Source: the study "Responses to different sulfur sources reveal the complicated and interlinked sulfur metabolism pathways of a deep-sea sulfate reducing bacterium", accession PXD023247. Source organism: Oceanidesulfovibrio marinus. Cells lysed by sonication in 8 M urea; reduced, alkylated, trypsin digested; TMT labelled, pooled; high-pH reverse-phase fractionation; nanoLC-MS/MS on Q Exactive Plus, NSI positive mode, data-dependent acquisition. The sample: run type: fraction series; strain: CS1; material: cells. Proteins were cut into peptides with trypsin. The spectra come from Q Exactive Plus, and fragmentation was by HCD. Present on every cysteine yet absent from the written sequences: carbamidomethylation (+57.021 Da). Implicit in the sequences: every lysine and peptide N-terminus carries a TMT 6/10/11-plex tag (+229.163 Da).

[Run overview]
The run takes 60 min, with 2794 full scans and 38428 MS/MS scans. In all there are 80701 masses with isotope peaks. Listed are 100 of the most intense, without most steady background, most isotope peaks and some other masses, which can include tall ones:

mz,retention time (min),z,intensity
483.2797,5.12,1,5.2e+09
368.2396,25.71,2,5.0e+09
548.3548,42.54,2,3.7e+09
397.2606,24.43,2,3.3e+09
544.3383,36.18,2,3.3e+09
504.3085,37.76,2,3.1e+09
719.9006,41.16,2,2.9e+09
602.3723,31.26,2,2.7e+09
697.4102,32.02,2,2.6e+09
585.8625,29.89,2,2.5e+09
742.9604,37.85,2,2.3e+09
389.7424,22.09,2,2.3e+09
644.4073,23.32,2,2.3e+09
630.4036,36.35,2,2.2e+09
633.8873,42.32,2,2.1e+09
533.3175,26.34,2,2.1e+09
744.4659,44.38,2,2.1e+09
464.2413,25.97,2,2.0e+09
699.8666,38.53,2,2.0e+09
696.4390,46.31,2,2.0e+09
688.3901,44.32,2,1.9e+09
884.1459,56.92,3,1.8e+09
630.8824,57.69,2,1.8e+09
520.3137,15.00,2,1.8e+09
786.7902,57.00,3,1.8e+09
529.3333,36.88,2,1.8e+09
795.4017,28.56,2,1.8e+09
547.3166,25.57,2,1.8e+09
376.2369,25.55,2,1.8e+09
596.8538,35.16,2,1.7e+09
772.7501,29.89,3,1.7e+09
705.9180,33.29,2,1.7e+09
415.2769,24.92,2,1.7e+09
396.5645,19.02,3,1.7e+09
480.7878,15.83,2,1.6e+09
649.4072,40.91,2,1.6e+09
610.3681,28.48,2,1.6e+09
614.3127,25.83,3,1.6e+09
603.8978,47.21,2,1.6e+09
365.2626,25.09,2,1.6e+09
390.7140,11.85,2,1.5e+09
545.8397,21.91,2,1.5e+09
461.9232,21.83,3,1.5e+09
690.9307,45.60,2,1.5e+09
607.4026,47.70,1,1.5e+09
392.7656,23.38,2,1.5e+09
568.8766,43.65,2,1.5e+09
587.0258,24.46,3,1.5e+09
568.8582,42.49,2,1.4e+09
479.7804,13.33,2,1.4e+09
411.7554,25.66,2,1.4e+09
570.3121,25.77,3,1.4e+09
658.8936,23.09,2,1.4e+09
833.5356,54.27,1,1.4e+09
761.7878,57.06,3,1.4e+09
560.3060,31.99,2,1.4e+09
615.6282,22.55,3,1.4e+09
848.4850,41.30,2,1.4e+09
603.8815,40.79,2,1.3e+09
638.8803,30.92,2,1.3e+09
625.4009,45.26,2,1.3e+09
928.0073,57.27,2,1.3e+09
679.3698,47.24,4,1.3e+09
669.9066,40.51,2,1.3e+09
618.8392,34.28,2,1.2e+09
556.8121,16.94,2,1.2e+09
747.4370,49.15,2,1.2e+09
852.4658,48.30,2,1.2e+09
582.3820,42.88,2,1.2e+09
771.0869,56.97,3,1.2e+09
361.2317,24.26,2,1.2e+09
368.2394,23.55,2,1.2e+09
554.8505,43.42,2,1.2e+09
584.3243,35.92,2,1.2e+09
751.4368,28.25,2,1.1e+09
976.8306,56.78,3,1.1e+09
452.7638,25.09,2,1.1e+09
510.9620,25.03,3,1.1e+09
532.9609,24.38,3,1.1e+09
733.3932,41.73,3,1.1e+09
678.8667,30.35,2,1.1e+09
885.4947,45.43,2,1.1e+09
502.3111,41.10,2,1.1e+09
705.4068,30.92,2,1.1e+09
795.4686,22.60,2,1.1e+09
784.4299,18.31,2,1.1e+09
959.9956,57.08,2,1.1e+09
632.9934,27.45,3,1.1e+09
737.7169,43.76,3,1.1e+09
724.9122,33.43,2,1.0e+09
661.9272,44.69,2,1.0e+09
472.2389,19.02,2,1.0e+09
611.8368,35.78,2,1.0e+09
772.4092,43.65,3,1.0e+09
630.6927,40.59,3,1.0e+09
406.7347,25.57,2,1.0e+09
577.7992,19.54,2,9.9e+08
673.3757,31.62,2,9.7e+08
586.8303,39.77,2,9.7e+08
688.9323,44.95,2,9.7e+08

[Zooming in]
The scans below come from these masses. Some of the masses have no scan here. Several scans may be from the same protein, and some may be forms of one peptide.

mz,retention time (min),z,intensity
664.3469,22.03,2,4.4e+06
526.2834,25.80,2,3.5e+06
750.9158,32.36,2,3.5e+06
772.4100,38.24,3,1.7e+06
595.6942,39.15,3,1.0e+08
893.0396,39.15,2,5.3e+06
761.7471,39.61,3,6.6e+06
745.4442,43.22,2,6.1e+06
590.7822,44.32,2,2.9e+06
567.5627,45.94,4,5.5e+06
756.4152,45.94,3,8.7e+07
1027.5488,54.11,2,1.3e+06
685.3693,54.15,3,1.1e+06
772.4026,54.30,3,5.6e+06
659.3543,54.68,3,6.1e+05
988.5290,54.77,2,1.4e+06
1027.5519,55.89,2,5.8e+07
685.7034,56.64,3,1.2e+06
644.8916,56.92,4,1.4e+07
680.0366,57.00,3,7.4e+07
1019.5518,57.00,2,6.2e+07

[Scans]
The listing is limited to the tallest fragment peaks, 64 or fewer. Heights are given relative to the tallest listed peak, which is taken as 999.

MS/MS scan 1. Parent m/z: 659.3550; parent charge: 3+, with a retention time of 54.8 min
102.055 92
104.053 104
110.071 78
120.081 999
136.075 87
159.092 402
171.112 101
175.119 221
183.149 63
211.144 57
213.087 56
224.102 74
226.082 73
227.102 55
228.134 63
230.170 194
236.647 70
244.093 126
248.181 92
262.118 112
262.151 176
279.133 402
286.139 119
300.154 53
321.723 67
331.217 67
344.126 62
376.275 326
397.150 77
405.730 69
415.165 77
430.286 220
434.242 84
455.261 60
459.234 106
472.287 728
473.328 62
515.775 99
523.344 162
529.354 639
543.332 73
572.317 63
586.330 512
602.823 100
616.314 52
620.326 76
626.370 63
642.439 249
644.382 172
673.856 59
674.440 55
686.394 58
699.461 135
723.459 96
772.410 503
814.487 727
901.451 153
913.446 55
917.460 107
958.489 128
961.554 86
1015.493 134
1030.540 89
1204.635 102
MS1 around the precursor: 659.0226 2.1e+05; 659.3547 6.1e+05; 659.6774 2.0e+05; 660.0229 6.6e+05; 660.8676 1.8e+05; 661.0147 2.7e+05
Peptide candidates:
* TVVLGDFNEWNPLSR (confident)
Source protein: Endonuclease (DQK91_07380, A0A6P1ZM34)
Assigned peaks: 102.055 imm. E; 120.081 imm. F; 159.092 imm. W; 171.112 internal LG; 175.119 y1; 183.149 internal PL-CO; 211.144 internal PL; 226.082 internal NE-H2O; 228.134 y4-NH3++; 230.170 cleaved tag; 236.647 y4++; 244.093 internal NE; 262.118 internal FN; 262.151 y2; 286.139 internal LGD; 331.217 b1; 430.286 b2; 455.261 y4-NH3; 472.287 y4; 529.354 b3; 586.330 y5; 642.439 b4; 699.461 b5; 772.410 y6; 814.487 b6; 901.451 y7; 961.554 b7; 1015.493 y8; 1204.635 b9

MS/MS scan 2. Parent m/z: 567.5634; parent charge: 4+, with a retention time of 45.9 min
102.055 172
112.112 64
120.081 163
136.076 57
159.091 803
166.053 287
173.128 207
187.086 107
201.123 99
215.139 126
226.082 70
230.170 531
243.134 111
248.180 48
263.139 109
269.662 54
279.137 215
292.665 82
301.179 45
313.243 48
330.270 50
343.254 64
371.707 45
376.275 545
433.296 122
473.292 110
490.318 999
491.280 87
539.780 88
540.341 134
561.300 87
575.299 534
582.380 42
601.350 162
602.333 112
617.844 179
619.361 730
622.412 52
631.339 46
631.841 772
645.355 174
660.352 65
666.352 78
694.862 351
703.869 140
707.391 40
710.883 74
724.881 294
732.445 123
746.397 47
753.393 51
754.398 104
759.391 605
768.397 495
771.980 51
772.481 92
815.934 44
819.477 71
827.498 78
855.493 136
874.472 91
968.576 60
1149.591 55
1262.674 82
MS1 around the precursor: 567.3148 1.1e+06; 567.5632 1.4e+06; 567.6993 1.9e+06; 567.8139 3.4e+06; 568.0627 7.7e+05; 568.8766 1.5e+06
Peptide candidates:
* YTRPEMAALWSLENK (confident)
Source protein: Adenylosuccinate lyase (DQK91_03255, A0A6P1ZMV8)
Assigned peaks: 102.055 imm. E; 136.076 imm. Y; 159.091 imm. W; 173.128 internal SL-CO; 201.123 internal SL; 215.139 internal LE-CO; 230.170 cleaved tag; 243.134 internal LE; 301.179 y3-H2O++; 376.275 y1; 473.292 y2-NH3; 490.318 y2; 539.780 b7++; 575.299 b8++; 601.350 y3-H2O; 602.333 y3-NH3; 619.361 y3; 631.841 b9++; 724.881 b10++; 732.445 y4; 759.391 b11-H2O++; 768.397 b11++; 815.934 b12-H2O++; 819.477 y5; 1149.591 b8; 1262.674 b9

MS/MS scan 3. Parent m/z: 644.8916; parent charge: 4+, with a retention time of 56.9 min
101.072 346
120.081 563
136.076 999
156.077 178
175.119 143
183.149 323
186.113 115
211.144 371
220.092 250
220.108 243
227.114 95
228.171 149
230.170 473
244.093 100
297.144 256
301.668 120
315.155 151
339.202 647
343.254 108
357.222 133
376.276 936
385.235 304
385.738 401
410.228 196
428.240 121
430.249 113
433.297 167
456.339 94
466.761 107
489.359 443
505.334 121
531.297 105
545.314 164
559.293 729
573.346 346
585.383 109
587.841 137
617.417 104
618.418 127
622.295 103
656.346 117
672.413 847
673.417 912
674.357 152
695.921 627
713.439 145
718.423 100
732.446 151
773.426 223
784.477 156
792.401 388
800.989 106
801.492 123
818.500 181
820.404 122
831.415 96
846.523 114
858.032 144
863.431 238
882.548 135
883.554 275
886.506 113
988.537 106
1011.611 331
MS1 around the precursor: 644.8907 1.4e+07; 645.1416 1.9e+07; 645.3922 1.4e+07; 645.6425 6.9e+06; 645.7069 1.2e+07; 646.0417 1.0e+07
Peptide candidates:
* VDETVLFKPLLMDQLK (confident)
Source protein: Chaperone protein ClpB (clpB, A0ABX6NDD3)
Assigned peaks: 101.072 imm. Q; 120.081 imm. F; 230.170 cleaved tag; 376.276 y1; 489.359 y2; 545.314 a3; 617.417 y3; 618.418 internal LFK; 656.346 b4-H2O; 674.357 b4; 695.921 b8++; 732.446 y4; 773.426 b5; 800.989 b10++; 801.492 b10++ isotope; 886.506 b6

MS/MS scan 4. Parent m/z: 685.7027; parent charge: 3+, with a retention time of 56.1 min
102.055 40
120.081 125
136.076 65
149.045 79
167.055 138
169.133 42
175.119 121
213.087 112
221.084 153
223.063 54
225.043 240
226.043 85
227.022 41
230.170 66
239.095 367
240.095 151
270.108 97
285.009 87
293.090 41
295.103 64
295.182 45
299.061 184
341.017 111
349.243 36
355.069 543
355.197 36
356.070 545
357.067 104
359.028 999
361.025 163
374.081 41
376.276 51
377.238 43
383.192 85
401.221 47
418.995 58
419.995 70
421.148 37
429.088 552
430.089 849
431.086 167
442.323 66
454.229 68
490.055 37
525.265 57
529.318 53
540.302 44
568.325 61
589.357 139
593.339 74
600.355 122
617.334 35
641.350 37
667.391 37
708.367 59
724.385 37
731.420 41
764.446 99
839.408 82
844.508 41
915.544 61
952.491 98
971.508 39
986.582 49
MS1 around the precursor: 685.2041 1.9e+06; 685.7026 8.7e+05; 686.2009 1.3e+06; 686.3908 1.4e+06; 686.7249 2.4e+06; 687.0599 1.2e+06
Peptide candidates:
* VIM[+15.9949]PDSTILMDYALAR picked at isotope +1 (fairly confident)
Source protein: Adenylosuccinate lyase (DQK91_03255, A0A6P1ZMV8)
Assigned peaks: 136.076 imm. Y; 175.119 y1; 230.170 cleaved tag; 442.323 b2; 589.357 b3; 593.339 y5; 708.367 y6; 839.408 y7; 952.491 y8; 971.508 b7-H2O

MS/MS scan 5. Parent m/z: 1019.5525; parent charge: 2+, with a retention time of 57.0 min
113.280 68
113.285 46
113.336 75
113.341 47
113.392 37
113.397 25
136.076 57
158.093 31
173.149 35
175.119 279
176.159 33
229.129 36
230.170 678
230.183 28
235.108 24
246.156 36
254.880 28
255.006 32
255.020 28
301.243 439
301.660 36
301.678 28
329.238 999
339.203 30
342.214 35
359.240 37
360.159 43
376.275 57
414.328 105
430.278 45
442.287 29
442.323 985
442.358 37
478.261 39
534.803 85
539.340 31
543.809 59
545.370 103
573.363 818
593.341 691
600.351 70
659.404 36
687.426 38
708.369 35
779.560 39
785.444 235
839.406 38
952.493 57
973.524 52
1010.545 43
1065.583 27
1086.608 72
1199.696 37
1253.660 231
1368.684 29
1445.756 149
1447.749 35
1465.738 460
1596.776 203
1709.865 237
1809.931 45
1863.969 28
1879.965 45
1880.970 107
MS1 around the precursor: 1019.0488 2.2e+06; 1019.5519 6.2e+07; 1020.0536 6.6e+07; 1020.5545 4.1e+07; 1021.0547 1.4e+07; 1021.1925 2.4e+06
Peptide candidates:
* VIMPDSTILMDYALAR (confident)
Source protein: Adenylosuccinate lyase (DQK91_03255, A0A6P1ZMV8)
Assigned peaks: 136.076 imm. Y; 158.093 y1-NH3; 175.119 y1; 229.129 y2-NH3; 230.170 cleaved tag; 235.108 internal YA; 246.156 y2; 301.243 a1; 329.238 b1; 342.214 y3-NH3; 359.240 y3; 360.159 internal LMD; 414.328 a2; 430.278 y4; 442.323 b2; 545.370 a3; 573.363 b3; 593.341 y5; 708.369 y6; 785.444 b5; 839.406 y7; 952.493 y8; 973.524 b7; 1010.545 parent-H2O++; 1065.583 y9; 1086.608 b8; 1199.696 b9; 1253.660 y11; 1368.684 y12; 1445.756 b11; 1465.738 y13; 1596.776 y14; 1709.865 y15; 1863.969 b15

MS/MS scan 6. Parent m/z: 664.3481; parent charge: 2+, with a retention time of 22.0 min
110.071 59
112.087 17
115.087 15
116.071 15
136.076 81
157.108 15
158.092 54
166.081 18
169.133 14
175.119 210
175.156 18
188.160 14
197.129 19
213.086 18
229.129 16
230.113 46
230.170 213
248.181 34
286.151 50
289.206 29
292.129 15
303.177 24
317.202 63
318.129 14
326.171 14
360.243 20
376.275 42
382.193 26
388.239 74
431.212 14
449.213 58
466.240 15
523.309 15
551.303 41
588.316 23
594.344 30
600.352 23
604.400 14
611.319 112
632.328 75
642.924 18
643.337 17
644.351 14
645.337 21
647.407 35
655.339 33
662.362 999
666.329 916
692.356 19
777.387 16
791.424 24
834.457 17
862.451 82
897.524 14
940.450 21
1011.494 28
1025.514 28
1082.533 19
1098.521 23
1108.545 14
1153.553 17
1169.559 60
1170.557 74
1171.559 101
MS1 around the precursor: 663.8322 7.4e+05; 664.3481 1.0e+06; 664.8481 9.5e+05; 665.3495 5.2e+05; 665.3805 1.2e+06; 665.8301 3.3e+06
Peptide candidates:
* SAYDPVYGAR (confident)
Source protein: Chaperone protein ClpB (clpB, A0ABX6NDD3)
Assigned peaks: 112.087 imm. R-NH3; 136.076 imm. Y; 157.108 y1-H2O; 158.092 y1-NH3; 169.133 internal PV-CO; 175.119 y1; 197.129 internal PV; 213.086 internal DP; 229.129 y2-NH3; 230.170 cleaved tag; 286.151 y3-NH3; 289.206 a1; 292.129 internal YGA; 303.177 y3; 317.202 b1; 360.243 a2; 388.239 b2; 449.213 y4-NH3; 466.240 y4; 523.309 a3; 551.303 b3; 645.337 y6-NH3; 655.339 parent-H2O++; 662.362 y6; 666.329 b4; 777.387 y7; 834.457 a6; 862.451 b6; 940.450 y8; 1011.494 y9; 1025.514 b7; 1082.533 b8

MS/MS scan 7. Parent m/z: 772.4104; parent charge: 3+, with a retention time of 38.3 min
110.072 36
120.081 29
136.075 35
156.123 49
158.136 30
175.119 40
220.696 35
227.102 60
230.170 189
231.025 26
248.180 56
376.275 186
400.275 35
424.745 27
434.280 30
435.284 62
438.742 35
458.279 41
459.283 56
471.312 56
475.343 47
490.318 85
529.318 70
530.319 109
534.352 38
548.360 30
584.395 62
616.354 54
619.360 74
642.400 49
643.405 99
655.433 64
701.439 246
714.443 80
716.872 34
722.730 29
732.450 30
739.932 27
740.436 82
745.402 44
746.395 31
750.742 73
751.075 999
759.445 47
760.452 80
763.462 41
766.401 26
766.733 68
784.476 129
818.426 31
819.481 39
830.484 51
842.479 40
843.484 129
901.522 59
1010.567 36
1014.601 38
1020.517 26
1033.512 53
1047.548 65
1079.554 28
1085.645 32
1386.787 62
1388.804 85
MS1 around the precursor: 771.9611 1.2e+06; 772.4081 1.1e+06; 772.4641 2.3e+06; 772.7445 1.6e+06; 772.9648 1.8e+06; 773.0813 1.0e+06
Peptide candidates:
* YTRPEM[+15.9949]AALW[+31.9898]SLENK (tentative)
Source protein: Adenylosuccinate lyase (DQK91_03255, A0A6P1ZMV8), if the peptide is right
Assigned peaks: 136.075 imm. Y; 230.170 cleaved tag; 376.275 y1; 438.742 b5++; 490.318 y2; 619.360 y3; 732.450 y4; 751.075 parent-CH4SO+++; 766.401 parent-H2O+++; 766.733 parent-NH3+++; 819.481 y5; 1020.517 y6-NH3

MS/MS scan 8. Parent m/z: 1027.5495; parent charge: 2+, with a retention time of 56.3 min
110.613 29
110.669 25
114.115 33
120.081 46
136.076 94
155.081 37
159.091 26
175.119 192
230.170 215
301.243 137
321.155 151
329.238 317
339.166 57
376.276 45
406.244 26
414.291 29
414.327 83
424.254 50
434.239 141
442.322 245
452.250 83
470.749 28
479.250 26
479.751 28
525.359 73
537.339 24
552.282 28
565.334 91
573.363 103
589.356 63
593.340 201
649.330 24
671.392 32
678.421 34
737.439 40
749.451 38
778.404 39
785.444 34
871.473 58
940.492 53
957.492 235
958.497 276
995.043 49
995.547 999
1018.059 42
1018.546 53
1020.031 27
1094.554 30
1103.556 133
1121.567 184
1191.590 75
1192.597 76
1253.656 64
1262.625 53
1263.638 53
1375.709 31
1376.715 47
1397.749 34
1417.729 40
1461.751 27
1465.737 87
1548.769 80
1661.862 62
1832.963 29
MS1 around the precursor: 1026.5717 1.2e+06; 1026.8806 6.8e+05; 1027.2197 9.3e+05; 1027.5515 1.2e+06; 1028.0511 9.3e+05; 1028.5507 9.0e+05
Relative to scan 5, this peptide measures about 15.99 Da heavier. Shared peaks include scan 5's b1, b2, y1, y5, y11 and y13. Shifted by that mass: that scan's b3 to 589.356, b11 to 1461.751.
Peptide candidates:
* VIM[+15.9949]PDSTILMDYALAR (fairly confident)
Source protein: Adenylosuccinate lyase (DQK91_03255, A0A6P1ZMV8)
Assigned peaks: 136.076 imm. Y; 175.119 y1; 230.170 cleaved tag; 301.243 a1; 329.238 b1; 414.327 a2; 442.322 b2; 525.359 b3-CH4SO; 589.356 b3; 593.340 y5; 737.439 b5-CH4SO; 995.547 parent-CH4SO++; 1018.546 parent-H2O++; 1253.656 y11; 1397.749 b11-CH4SO; 1461.751 b11; 1465.737 y13; 1548.769 y14-CH4SO; 1661.862 y15-CH4SO

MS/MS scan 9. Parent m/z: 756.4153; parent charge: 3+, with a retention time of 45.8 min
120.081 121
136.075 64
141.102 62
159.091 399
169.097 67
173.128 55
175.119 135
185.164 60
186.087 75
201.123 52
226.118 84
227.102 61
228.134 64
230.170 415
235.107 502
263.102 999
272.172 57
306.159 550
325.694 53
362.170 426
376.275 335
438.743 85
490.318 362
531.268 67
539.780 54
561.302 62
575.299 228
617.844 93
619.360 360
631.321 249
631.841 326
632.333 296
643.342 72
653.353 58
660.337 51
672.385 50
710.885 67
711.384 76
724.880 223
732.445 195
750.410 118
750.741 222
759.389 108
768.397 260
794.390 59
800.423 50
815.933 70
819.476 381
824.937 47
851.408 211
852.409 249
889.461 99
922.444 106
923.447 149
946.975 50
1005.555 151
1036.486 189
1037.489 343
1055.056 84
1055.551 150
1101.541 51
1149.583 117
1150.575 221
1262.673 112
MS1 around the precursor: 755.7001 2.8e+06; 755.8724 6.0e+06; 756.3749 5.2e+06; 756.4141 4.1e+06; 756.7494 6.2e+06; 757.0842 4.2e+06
Same neutral mass as scan 2, in a different charge state and at about the same time. The peaks in common include scan 2's b9++, b10++, b11++, y1, y2, y3, y4 and y5.
Peptide candidates:
* YTRPEMAALWSLENK (confident)
Source protein: Adenylosuccinate lyase (DQK91_03255, A0A6P1ZMV8)
Assigned peaks: 136.075 imm. Y; 159.091 imm. W; 173.128 internal SL-CO; 201.123 internal SL; 227.102 internal PE; 230.170 cleaved tag; 325.694 b3++; 376.275 y1; 438.743 b5++; 490.318 y2; 531.268 b7-NH3++; 539.780 b7++; 575.299 b8++; 619.360 y3; 631.841 b9++; 724.880 b10++; 732.445 y4; 750.410 parent-H2O+++; 750.741 parent-NH3+++; 759.389 b11-H2O++; 768.397 b11++; 800.423 y12-H2O++; 815.933 b12-H2O++; 819.476 y5; 824.937 b12++; 889.461 b13++; 1005.555 y6; 1149.583 b8; 1262.673 b9

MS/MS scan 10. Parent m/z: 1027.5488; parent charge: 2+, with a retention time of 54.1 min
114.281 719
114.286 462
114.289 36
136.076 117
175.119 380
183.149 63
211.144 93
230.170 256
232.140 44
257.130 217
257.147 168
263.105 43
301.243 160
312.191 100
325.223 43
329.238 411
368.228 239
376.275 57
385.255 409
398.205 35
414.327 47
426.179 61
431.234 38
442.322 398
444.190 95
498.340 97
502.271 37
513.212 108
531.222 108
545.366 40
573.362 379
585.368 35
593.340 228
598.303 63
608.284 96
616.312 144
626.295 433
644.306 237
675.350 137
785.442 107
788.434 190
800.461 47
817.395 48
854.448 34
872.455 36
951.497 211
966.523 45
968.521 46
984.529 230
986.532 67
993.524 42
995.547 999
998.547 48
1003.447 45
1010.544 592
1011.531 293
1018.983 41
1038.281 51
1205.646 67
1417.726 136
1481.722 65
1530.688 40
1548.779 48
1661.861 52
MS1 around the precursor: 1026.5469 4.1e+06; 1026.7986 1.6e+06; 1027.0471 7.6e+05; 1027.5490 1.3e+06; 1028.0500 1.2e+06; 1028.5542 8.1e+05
The same precursor as scan 8, but 2 min earlier. A modification may sit on another residue here, which would move the fragments between the two sites. The peaks in common include that scan's b1, b2, y1 and y5.
Peptide candidates:
* VIMPDSTILM[+15.9949]DYALAR (fairly confident)
Source protein: Adenylosuccinate lyase (DQK91_03255, A0A6P1ZMV8)
Assigned peaks: 136.076 imm. Y; 175.119 y1; 230.170 cleaved tag; 301.243 a1; 329.238 b1; 414.327 a2; 442.322 b2; 545.366 a3; 573.362 b3; 593.340 y5; 785.442 b5; 995.547 parent-CH4SO++; 1205.646 y11-CH4SO; 1417.726 y13-CH4SO; 1481.722 y13; 1548.779 y14-CH4SO; 1661.861 y15-CH4SO

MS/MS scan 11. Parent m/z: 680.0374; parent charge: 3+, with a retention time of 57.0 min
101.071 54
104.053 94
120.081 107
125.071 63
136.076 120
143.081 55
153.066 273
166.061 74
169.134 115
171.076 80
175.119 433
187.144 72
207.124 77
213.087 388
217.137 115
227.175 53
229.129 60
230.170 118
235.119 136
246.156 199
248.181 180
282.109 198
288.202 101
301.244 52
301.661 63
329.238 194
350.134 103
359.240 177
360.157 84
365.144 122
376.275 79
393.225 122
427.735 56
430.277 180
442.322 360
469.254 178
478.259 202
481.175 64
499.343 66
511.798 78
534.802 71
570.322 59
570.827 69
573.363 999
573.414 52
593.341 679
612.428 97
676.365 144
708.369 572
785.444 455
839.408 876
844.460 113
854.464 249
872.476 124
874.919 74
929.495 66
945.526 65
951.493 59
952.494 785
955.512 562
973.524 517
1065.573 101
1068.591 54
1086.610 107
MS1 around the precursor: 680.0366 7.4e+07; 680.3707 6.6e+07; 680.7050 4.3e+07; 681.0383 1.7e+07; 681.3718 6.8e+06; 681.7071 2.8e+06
Same neutral mass as scan 5, in a different charge state and at about the same time. The peaks in common include that scan's y2, y3, y4, y5, y6, y7, y8 and y9.
Peptide candidates:
* VIMPDSTILMDYALAR (confident)
Source protein: Adenylosuccinate lyase (DQK91_03255, A0A6P1ZMV8)
Assigned peaks: 104.053 imm. M; 136.076 imm. Y; 175.119 y1; 213.087 internal PD; 227.175 internal IL; 229.129 y2-NH3; 230.170 cleaved tag; 246.156 y2; 301.244 a1; 329.238 b1; 350.134 internal DYA; 359.240 y3; 360.157 internal LMD; 430.277 y4; 442.322 b2; 481.175 internal MDYA; 573.363 b3; 593.341 y5; 708.369 y6; 785.444 b5; 839.408 y7; 854.464 b6-H2O; 872.476 b6; 945.526 a7; 952.494 y8; 955.512 b7-H2O; 973.524 b7; 1065.573 y9; 1068.591 b8-H2O; 1086.610 b8

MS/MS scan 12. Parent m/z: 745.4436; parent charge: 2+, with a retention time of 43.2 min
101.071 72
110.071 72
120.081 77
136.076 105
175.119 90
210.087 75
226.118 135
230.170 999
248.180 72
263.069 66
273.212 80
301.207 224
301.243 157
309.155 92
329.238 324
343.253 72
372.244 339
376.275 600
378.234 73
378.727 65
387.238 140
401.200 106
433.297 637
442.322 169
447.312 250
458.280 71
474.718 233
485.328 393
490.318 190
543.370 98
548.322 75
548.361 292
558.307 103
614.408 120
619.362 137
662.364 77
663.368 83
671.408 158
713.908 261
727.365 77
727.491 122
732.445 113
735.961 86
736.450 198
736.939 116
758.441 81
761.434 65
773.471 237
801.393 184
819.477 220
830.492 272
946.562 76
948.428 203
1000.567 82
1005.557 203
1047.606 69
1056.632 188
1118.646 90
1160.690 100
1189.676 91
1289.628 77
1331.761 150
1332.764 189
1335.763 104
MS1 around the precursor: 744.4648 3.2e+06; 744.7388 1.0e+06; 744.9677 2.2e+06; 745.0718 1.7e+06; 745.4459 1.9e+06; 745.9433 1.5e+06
Against scan 9, this peptide measures about 777.35 Da lighter. Shared peaks include scan 9's y1, y2, y3, y4, y5 and y6. Shifted by that mass: scan 9's b9 to 485.328 (b3 here).
Peptide candidates:
* AALWSLENK (confident)
Source protein: Adenylosuccinate lyase (DQK91_03255, A0A6P1ZMV8)
Assigned peaks: 230.170 cleaved tag; 273.212 a1; 301.207 b1; 372.244 b2; 376.275 y1; 485.328 b3; 490.318 y2; 619.362 y3; 671.408 b4; 732.445 y4; 758.441 b5; 819.477 y5; 1000.567 b7; 1005.557 y6; 1118.646 y7; 1189.676 y8

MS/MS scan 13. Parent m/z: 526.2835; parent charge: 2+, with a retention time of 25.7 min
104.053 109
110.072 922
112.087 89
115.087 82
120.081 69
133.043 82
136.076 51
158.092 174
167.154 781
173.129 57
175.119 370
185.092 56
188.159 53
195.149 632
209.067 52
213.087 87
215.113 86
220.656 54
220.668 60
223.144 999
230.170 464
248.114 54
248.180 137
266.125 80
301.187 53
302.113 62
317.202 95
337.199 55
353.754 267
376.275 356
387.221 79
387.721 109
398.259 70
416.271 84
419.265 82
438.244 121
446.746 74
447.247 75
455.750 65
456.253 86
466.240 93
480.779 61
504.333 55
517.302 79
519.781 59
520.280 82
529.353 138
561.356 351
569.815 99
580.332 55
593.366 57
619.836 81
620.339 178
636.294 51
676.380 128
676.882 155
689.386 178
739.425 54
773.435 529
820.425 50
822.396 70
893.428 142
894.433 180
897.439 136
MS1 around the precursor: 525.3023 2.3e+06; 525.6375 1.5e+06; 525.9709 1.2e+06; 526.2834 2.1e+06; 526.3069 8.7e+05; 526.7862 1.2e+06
Peptide candidates:
* SVLCMGR (fairly confident)
Source protein: Adenylosuccinate lyase (DQK91_03255, A0A6P1ZMV8)
Assigned peaks: 104.053 imm. M; 112.087 imm. R-NH3; 133.043 imm. C(cam); 158.092 y1-NH3; 175.119 y1; 215.113 y2-NH3; 230.170 cleaved tag; 317.202 b1; 398.259 b2-H2O; 416.271 b2; 529.353 b3; 636.294 y5; 689.386 b4; 820.425 b5

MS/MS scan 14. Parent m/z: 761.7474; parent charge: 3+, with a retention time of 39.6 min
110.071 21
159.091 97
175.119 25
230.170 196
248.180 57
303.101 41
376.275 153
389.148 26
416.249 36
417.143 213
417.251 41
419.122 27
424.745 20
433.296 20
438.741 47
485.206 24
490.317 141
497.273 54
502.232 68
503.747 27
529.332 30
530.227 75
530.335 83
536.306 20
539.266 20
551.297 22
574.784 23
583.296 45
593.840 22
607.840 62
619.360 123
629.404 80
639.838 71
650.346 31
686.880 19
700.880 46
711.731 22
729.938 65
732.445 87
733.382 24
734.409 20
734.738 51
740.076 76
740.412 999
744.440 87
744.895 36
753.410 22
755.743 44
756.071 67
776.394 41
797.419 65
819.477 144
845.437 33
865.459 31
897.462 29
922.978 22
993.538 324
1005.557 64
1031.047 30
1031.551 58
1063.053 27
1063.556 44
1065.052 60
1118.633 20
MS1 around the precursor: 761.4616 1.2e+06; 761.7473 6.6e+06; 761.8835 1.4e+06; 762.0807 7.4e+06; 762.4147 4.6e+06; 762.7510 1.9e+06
Relative to scan 2, this peptide measures about 16.00 Da heavier. Shared peaks include scan 2's y1, y2, y3, y4 and y5. Shifted by that mass, divided by the ion's charge: that scan's b8++ to 583.296, b9++ to 639.838, b11++ to 776.394.
Peptide candidates:
* YTRPEM[+15.9949]AALWSLENK (confident)
Source protein: Adenylosuccinate lyase (DQK91_03255, A0A6P1ZMV8)
Assigned peaks: 159.091 imm. W; 230.170 cleaved tag; 376.275 y1; 438.741 b5++; 490.317 y2; 503.747 b6-NH3++; 539.266 b7-NH3++; 574.784 b8-NH3++; 583.296 b8++; 619.360 y3; 639.838 b9++; 732.445 y4; 740.412 parent-CH4SO+++; 755.743 parent-H2O+++; 756.071 parent-NH3+++; 776.394 b11++; 819.477 y5; 897.462 b13++; 1005.557 y6; 1118.633 y7

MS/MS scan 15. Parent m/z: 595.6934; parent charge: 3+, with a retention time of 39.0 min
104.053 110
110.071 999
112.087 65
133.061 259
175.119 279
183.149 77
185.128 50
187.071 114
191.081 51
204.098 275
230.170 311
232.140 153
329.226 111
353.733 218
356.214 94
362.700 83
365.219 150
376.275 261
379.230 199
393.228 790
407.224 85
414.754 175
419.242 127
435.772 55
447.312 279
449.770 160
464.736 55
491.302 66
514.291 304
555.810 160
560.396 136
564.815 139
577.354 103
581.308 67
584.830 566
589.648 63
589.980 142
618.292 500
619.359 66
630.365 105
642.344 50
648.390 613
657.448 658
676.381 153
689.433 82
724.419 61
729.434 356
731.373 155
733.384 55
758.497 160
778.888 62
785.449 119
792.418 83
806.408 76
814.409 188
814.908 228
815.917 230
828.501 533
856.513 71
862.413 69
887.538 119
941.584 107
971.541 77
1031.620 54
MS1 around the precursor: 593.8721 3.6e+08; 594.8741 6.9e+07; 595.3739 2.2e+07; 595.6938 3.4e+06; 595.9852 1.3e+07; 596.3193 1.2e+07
Peptide candidates:
* YLAAHLETPLAK (confident)
Source protein: Chaperone protein ClpB (clpB, A0ABX6NDD3)
Assigned peaks: 110.071 imm. H; 185.128 internal LA; 230.170 cleaved tag; 329.226 y4++; 376.275 y1; 447.312 y2; 449.770 b6++; 514.291 b7++; 555.810 b8-H2O++; 560.396 y3; 564.815 b8++; 577.354 b3; 648.390 b4; 657.448 y4; 758.497 y5; 785.449 b5; 887.538 y6
Looks chimeric with: VWILDDHGQDK, charge 3, m/z 595.33; its peaks: 491.302 y2; 619.359 y3; 676.381 y4; 856.513 b5; 971.541 b6

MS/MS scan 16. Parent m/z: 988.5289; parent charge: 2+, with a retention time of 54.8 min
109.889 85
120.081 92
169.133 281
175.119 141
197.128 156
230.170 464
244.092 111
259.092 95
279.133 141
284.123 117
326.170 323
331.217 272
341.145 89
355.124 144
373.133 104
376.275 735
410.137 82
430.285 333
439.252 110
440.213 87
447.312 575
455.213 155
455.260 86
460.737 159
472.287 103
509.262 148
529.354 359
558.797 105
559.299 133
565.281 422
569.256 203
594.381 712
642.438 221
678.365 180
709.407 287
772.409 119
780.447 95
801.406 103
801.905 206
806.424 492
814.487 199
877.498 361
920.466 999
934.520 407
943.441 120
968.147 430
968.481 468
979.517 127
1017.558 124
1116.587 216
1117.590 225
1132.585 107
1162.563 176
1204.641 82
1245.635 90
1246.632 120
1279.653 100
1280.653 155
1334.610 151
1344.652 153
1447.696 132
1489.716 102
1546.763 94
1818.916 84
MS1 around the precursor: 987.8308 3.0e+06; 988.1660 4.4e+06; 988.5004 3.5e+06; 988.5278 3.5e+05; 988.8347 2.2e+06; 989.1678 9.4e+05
Same neutral mass as scan 1, at another charge and at about the same time. The peaks in common include scan 1's b2, b3, b4, b6, b9, y1, y4 and y6.
Peptide candidates:
* TVVLGDFNEWNPLSR (confident)
Source protein: Endonuclease (DQK91_07380, A0A6P1ZM34)
Assigned peaks: 120.081 imm. F; 175.119 y1; 230.170 cleaved tag; 331.217 b1; 430.285 b2; 455.260 y4-NH3; 472.287 y4; 529.354 b3; 642.438 b4; 772.409 y6; 814.487 b6; 979.517 parent-H2O++; 1162.563 y9; 1204.641 b9; 1334.610 y11; 1447.696 y12; 1546.763 y13

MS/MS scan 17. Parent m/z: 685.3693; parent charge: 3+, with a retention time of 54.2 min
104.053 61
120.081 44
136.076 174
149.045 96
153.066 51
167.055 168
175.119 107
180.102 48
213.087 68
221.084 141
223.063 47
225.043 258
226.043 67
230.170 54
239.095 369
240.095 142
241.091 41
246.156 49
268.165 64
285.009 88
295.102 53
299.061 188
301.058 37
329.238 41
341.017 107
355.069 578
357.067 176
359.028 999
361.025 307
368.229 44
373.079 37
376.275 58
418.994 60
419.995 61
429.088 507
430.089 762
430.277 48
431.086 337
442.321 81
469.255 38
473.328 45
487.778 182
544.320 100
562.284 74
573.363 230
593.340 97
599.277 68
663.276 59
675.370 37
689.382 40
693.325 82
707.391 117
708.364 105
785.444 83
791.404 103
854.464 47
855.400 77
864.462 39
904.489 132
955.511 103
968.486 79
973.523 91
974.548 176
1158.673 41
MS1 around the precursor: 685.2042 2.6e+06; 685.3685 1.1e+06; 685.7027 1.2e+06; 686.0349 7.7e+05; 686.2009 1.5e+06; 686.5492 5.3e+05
Same neutral mass as scan 8, in a different charge state, but 2 min earlier. A modification may sit on another residue here, which would move the fragments between the two sites. Recurring here: scan 8's b1, b2, y1 and y5.
Peptide candidates:
* VIMPDSTILM[+15.9949]DYALAR (confident)
Source protein: Adenylosuccinate lyase (DQK91_03255, A0A6P1ZMV8)
Assigned peaks: 104.053 imm. M; 136.076 imm. Y; 175.119 y1; 230.170 cleaved tag; 246.156 y2; 329.238 b1; 430.277 y4; 442.321 b2; 573.363 b3; 593.340 y5; 708.364 y6; 785.444 b5; 791.404 y7-CH4SO; 854.464 b6-H2O; 855.400 y7; 904.489 y8-CH4SO; 955.511 b7-H2O; 968.486 y8; 973.523 b7

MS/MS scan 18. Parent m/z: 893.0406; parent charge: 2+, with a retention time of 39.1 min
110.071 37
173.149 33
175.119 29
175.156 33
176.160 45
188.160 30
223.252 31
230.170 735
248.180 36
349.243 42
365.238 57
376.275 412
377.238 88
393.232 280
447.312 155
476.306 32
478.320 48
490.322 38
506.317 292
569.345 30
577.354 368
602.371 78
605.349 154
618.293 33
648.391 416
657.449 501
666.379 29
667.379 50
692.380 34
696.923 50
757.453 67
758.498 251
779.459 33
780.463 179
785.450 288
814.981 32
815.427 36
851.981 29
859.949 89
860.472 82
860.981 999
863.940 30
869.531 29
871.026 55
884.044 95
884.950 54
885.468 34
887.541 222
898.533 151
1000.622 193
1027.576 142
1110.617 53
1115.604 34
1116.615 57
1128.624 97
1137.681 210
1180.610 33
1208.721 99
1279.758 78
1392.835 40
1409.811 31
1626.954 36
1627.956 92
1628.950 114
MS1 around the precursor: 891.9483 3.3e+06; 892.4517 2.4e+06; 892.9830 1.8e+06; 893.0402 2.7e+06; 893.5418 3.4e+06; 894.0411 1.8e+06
Same neutral mass as scan 15, at another charge and at about the same time. Shared peaks include scan 15's b3, b4, b5, y1, y2, y4, y5 and y6.
Peptide candidates:
* YLAAHLETPLAK (confident)
Source protein: Chaperone protein ClpB (clpB, A0ABX6NDD3)
Assigned peaks: 110.071 imm. H; 230.170 cleaved tag; 365.238 a1; 376.275 y1; 393.232 b1; 447.312 y2; 478.320 a2; 506.317 b2; 569.345 y8++; 577.354 b3; 648.391 b4; 657.449 y4; 696.923 y11++; 757.453 a5; 758.498 y5; 785.450 b5; 869.531 y6-H2O; 887.541 y6; 898.533 b6; 1000.622 y7; 1027.576 b7; 1110.617 b8-H2O; 1128.624 b8; 1137.681 y8; 1208.721 y9; 1279.758 y10; 1392.835 y11

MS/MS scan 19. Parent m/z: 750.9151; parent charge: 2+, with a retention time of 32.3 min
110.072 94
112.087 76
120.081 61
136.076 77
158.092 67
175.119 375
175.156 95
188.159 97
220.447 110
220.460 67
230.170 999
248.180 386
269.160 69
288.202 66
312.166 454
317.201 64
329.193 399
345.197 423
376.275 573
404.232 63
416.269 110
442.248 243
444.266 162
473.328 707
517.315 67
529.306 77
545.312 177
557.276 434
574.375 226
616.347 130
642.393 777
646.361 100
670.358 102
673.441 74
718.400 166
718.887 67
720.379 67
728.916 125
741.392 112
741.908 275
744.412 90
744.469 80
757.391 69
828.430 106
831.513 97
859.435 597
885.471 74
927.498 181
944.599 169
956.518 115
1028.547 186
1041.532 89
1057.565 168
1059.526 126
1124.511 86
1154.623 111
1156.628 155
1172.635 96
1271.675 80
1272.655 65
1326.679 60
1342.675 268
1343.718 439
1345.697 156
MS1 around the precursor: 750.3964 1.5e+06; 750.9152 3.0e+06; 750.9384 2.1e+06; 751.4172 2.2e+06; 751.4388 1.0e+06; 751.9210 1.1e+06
Peptide candidates:
* DVTAQDLSLPGR (confident)
Source protein: Endonuclease (DQK91_07380, A0A6P1ZM34)
Assigned peaks: 112.087 imm. R-NH3; 158.092 y1-NH3; 175.119 y1; 230.170 cleaved tag; 312.166 y3-NH3; 317.201 a1; 329.193 y3; 345.197 b1; 416.269 a2; 444.266 b2; 517.315 a3; 529.306 y5; 545.312 b3; 616.347 b4; 642.393 y6; 741.908 parent-H2O++; 744.412 b5; 859.435 b6; 885.471 y8; 956.518 y9; 1041.532 b8-H2O; 1057.565 y10; 1154.623 b9-H2O; 1156.628 y11; 1172.635 b9

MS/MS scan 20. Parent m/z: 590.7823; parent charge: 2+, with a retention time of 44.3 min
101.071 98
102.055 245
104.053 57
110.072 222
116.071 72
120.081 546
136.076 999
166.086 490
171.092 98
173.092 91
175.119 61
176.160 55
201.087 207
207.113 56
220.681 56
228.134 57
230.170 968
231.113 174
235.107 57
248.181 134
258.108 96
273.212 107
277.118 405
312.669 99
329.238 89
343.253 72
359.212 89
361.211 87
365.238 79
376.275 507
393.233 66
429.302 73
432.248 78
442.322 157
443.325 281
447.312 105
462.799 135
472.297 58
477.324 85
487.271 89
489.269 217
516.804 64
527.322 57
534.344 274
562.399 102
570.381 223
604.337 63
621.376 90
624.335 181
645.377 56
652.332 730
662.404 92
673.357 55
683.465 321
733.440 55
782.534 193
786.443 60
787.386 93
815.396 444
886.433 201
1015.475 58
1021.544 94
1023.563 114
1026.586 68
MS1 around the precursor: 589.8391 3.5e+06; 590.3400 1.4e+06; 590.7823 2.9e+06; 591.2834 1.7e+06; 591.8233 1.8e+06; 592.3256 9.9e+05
Peptide candidates:
* MAGYYAEF (confident)
Source protein: Adenylosuccinate lyase (DQK91_03255, A0A6P1ZMV8)
Assigned peaks: 102.055 imm. E; 104.053 imm. M; 120.081 imm. F; 136.076 imm. Y; 166.086 y1; 230.170 cleaved tag; 277.118 y2-H2O; 361.211 b1; 432.248 b2; 489.269 b3; 624.335 a4; 652.332 b4; 815.396 b5; 886.433 b6; 1015.475 b7

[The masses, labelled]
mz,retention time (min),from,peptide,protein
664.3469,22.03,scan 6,SAYDPVYGAR,clpB
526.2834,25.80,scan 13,SVLCMGR,Adenylosuccinate lyase (A0A6P1ZMV8)
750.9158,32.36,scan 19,DVTAQDLSLPGR,Endonuclease (A0A6P1ZM34)
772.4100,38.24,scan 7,YTRPEM[+15.9949]AALW[+31.9898]SLENK (only a guess),"Adenylosuccinate lyase (A0A6P1ZMV8), if the peptide is right"
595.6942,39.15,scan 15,YLAAHLETPLAK,clpB
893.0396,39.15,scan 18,YLAAHLETPLAK,clpB
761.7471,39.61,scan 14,YTRPEM[+15.9949]AALWSLENK,Adenylosuccinate lyase (A0A6P1ZMV8)
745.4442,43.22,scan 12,AALWSLENK,Adenylosuccinate lyase (A0A6P1ZMV8)
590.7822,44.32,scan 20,MAGYYAEF,Adenylosuccinate lyase (A0A6P1ZMV8)
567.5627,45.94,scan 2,YTRPEMAALWSLENK,Adenylosuccinate lyase (A0A6P1ZMV8)
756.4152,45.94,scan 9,YTRPEMAALWSLENK,Adenylosuccinate lyase (A0A6P1ZMV8)
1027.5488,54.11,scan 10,VIMPDSTILM[+15.9949]DYALAR,Adenylosuccinate lyase (A0A6P1ZMV8)
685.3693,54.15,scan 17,VIMPDSTILM[+15.9949]DYALAR,Adenylosuccinate lyase (A0A6P1ZMV8)
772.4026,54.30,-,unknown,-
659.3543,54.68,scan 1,TVVLGDFNEWNPLSR,Endonuclease (A0A6P1ZM34)
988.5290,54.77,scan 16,TVVLGDFNEWNPLSR,Endonuclease (A0A6P1ZM34)
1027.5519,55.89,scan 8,VIM[+15.9949]PDSTILMDYALAR,Adenylosuccinate lyase (A0A6P1ZMV8)
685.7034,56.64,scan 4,VIM[+15.9949]PDSTILMDYALAR picked at isotope +1,Adenylosuccinate lyase (A0A6P1ZMV8)
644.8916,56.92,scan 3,VDETVLFKPLLMDQLK,clpB
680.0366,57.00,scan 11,VIMPDSTILMDYALAR,Adenylosuccinate lyase (A0A6P1ZMV8)
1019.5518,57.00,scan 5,VIMPDSTILMDYALAR,Adenylosuccinate lyase (A0A6P1ZMV8)

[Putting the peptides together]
- Scans 1, 16 and 19: 2 peptides of Endonuclease (DQK91_07380, A0A6P1ZM34). These scans cover residues 111-122 and 172-186 of its 251 residues.
- Scans 2, 4, 5, 8, 9, 10, 11, 12, 13, 14, 17 and 20: 5 peptides of Adenylosuccinate lyase (DQK91_03255, A0A6P1ZMV8). These scans cover residues 5-19, 133-139, 154-161 and 311-326 of its 432 residues. Scan 7 may belong here too.
- Scans 3, 6, 15 and 18: 3 peptides of Chaperone protein ClpB (clpB, A0ABX6NDD3). These scans cover residues 771-786, 820-829 and 834-845 of its 884 residues.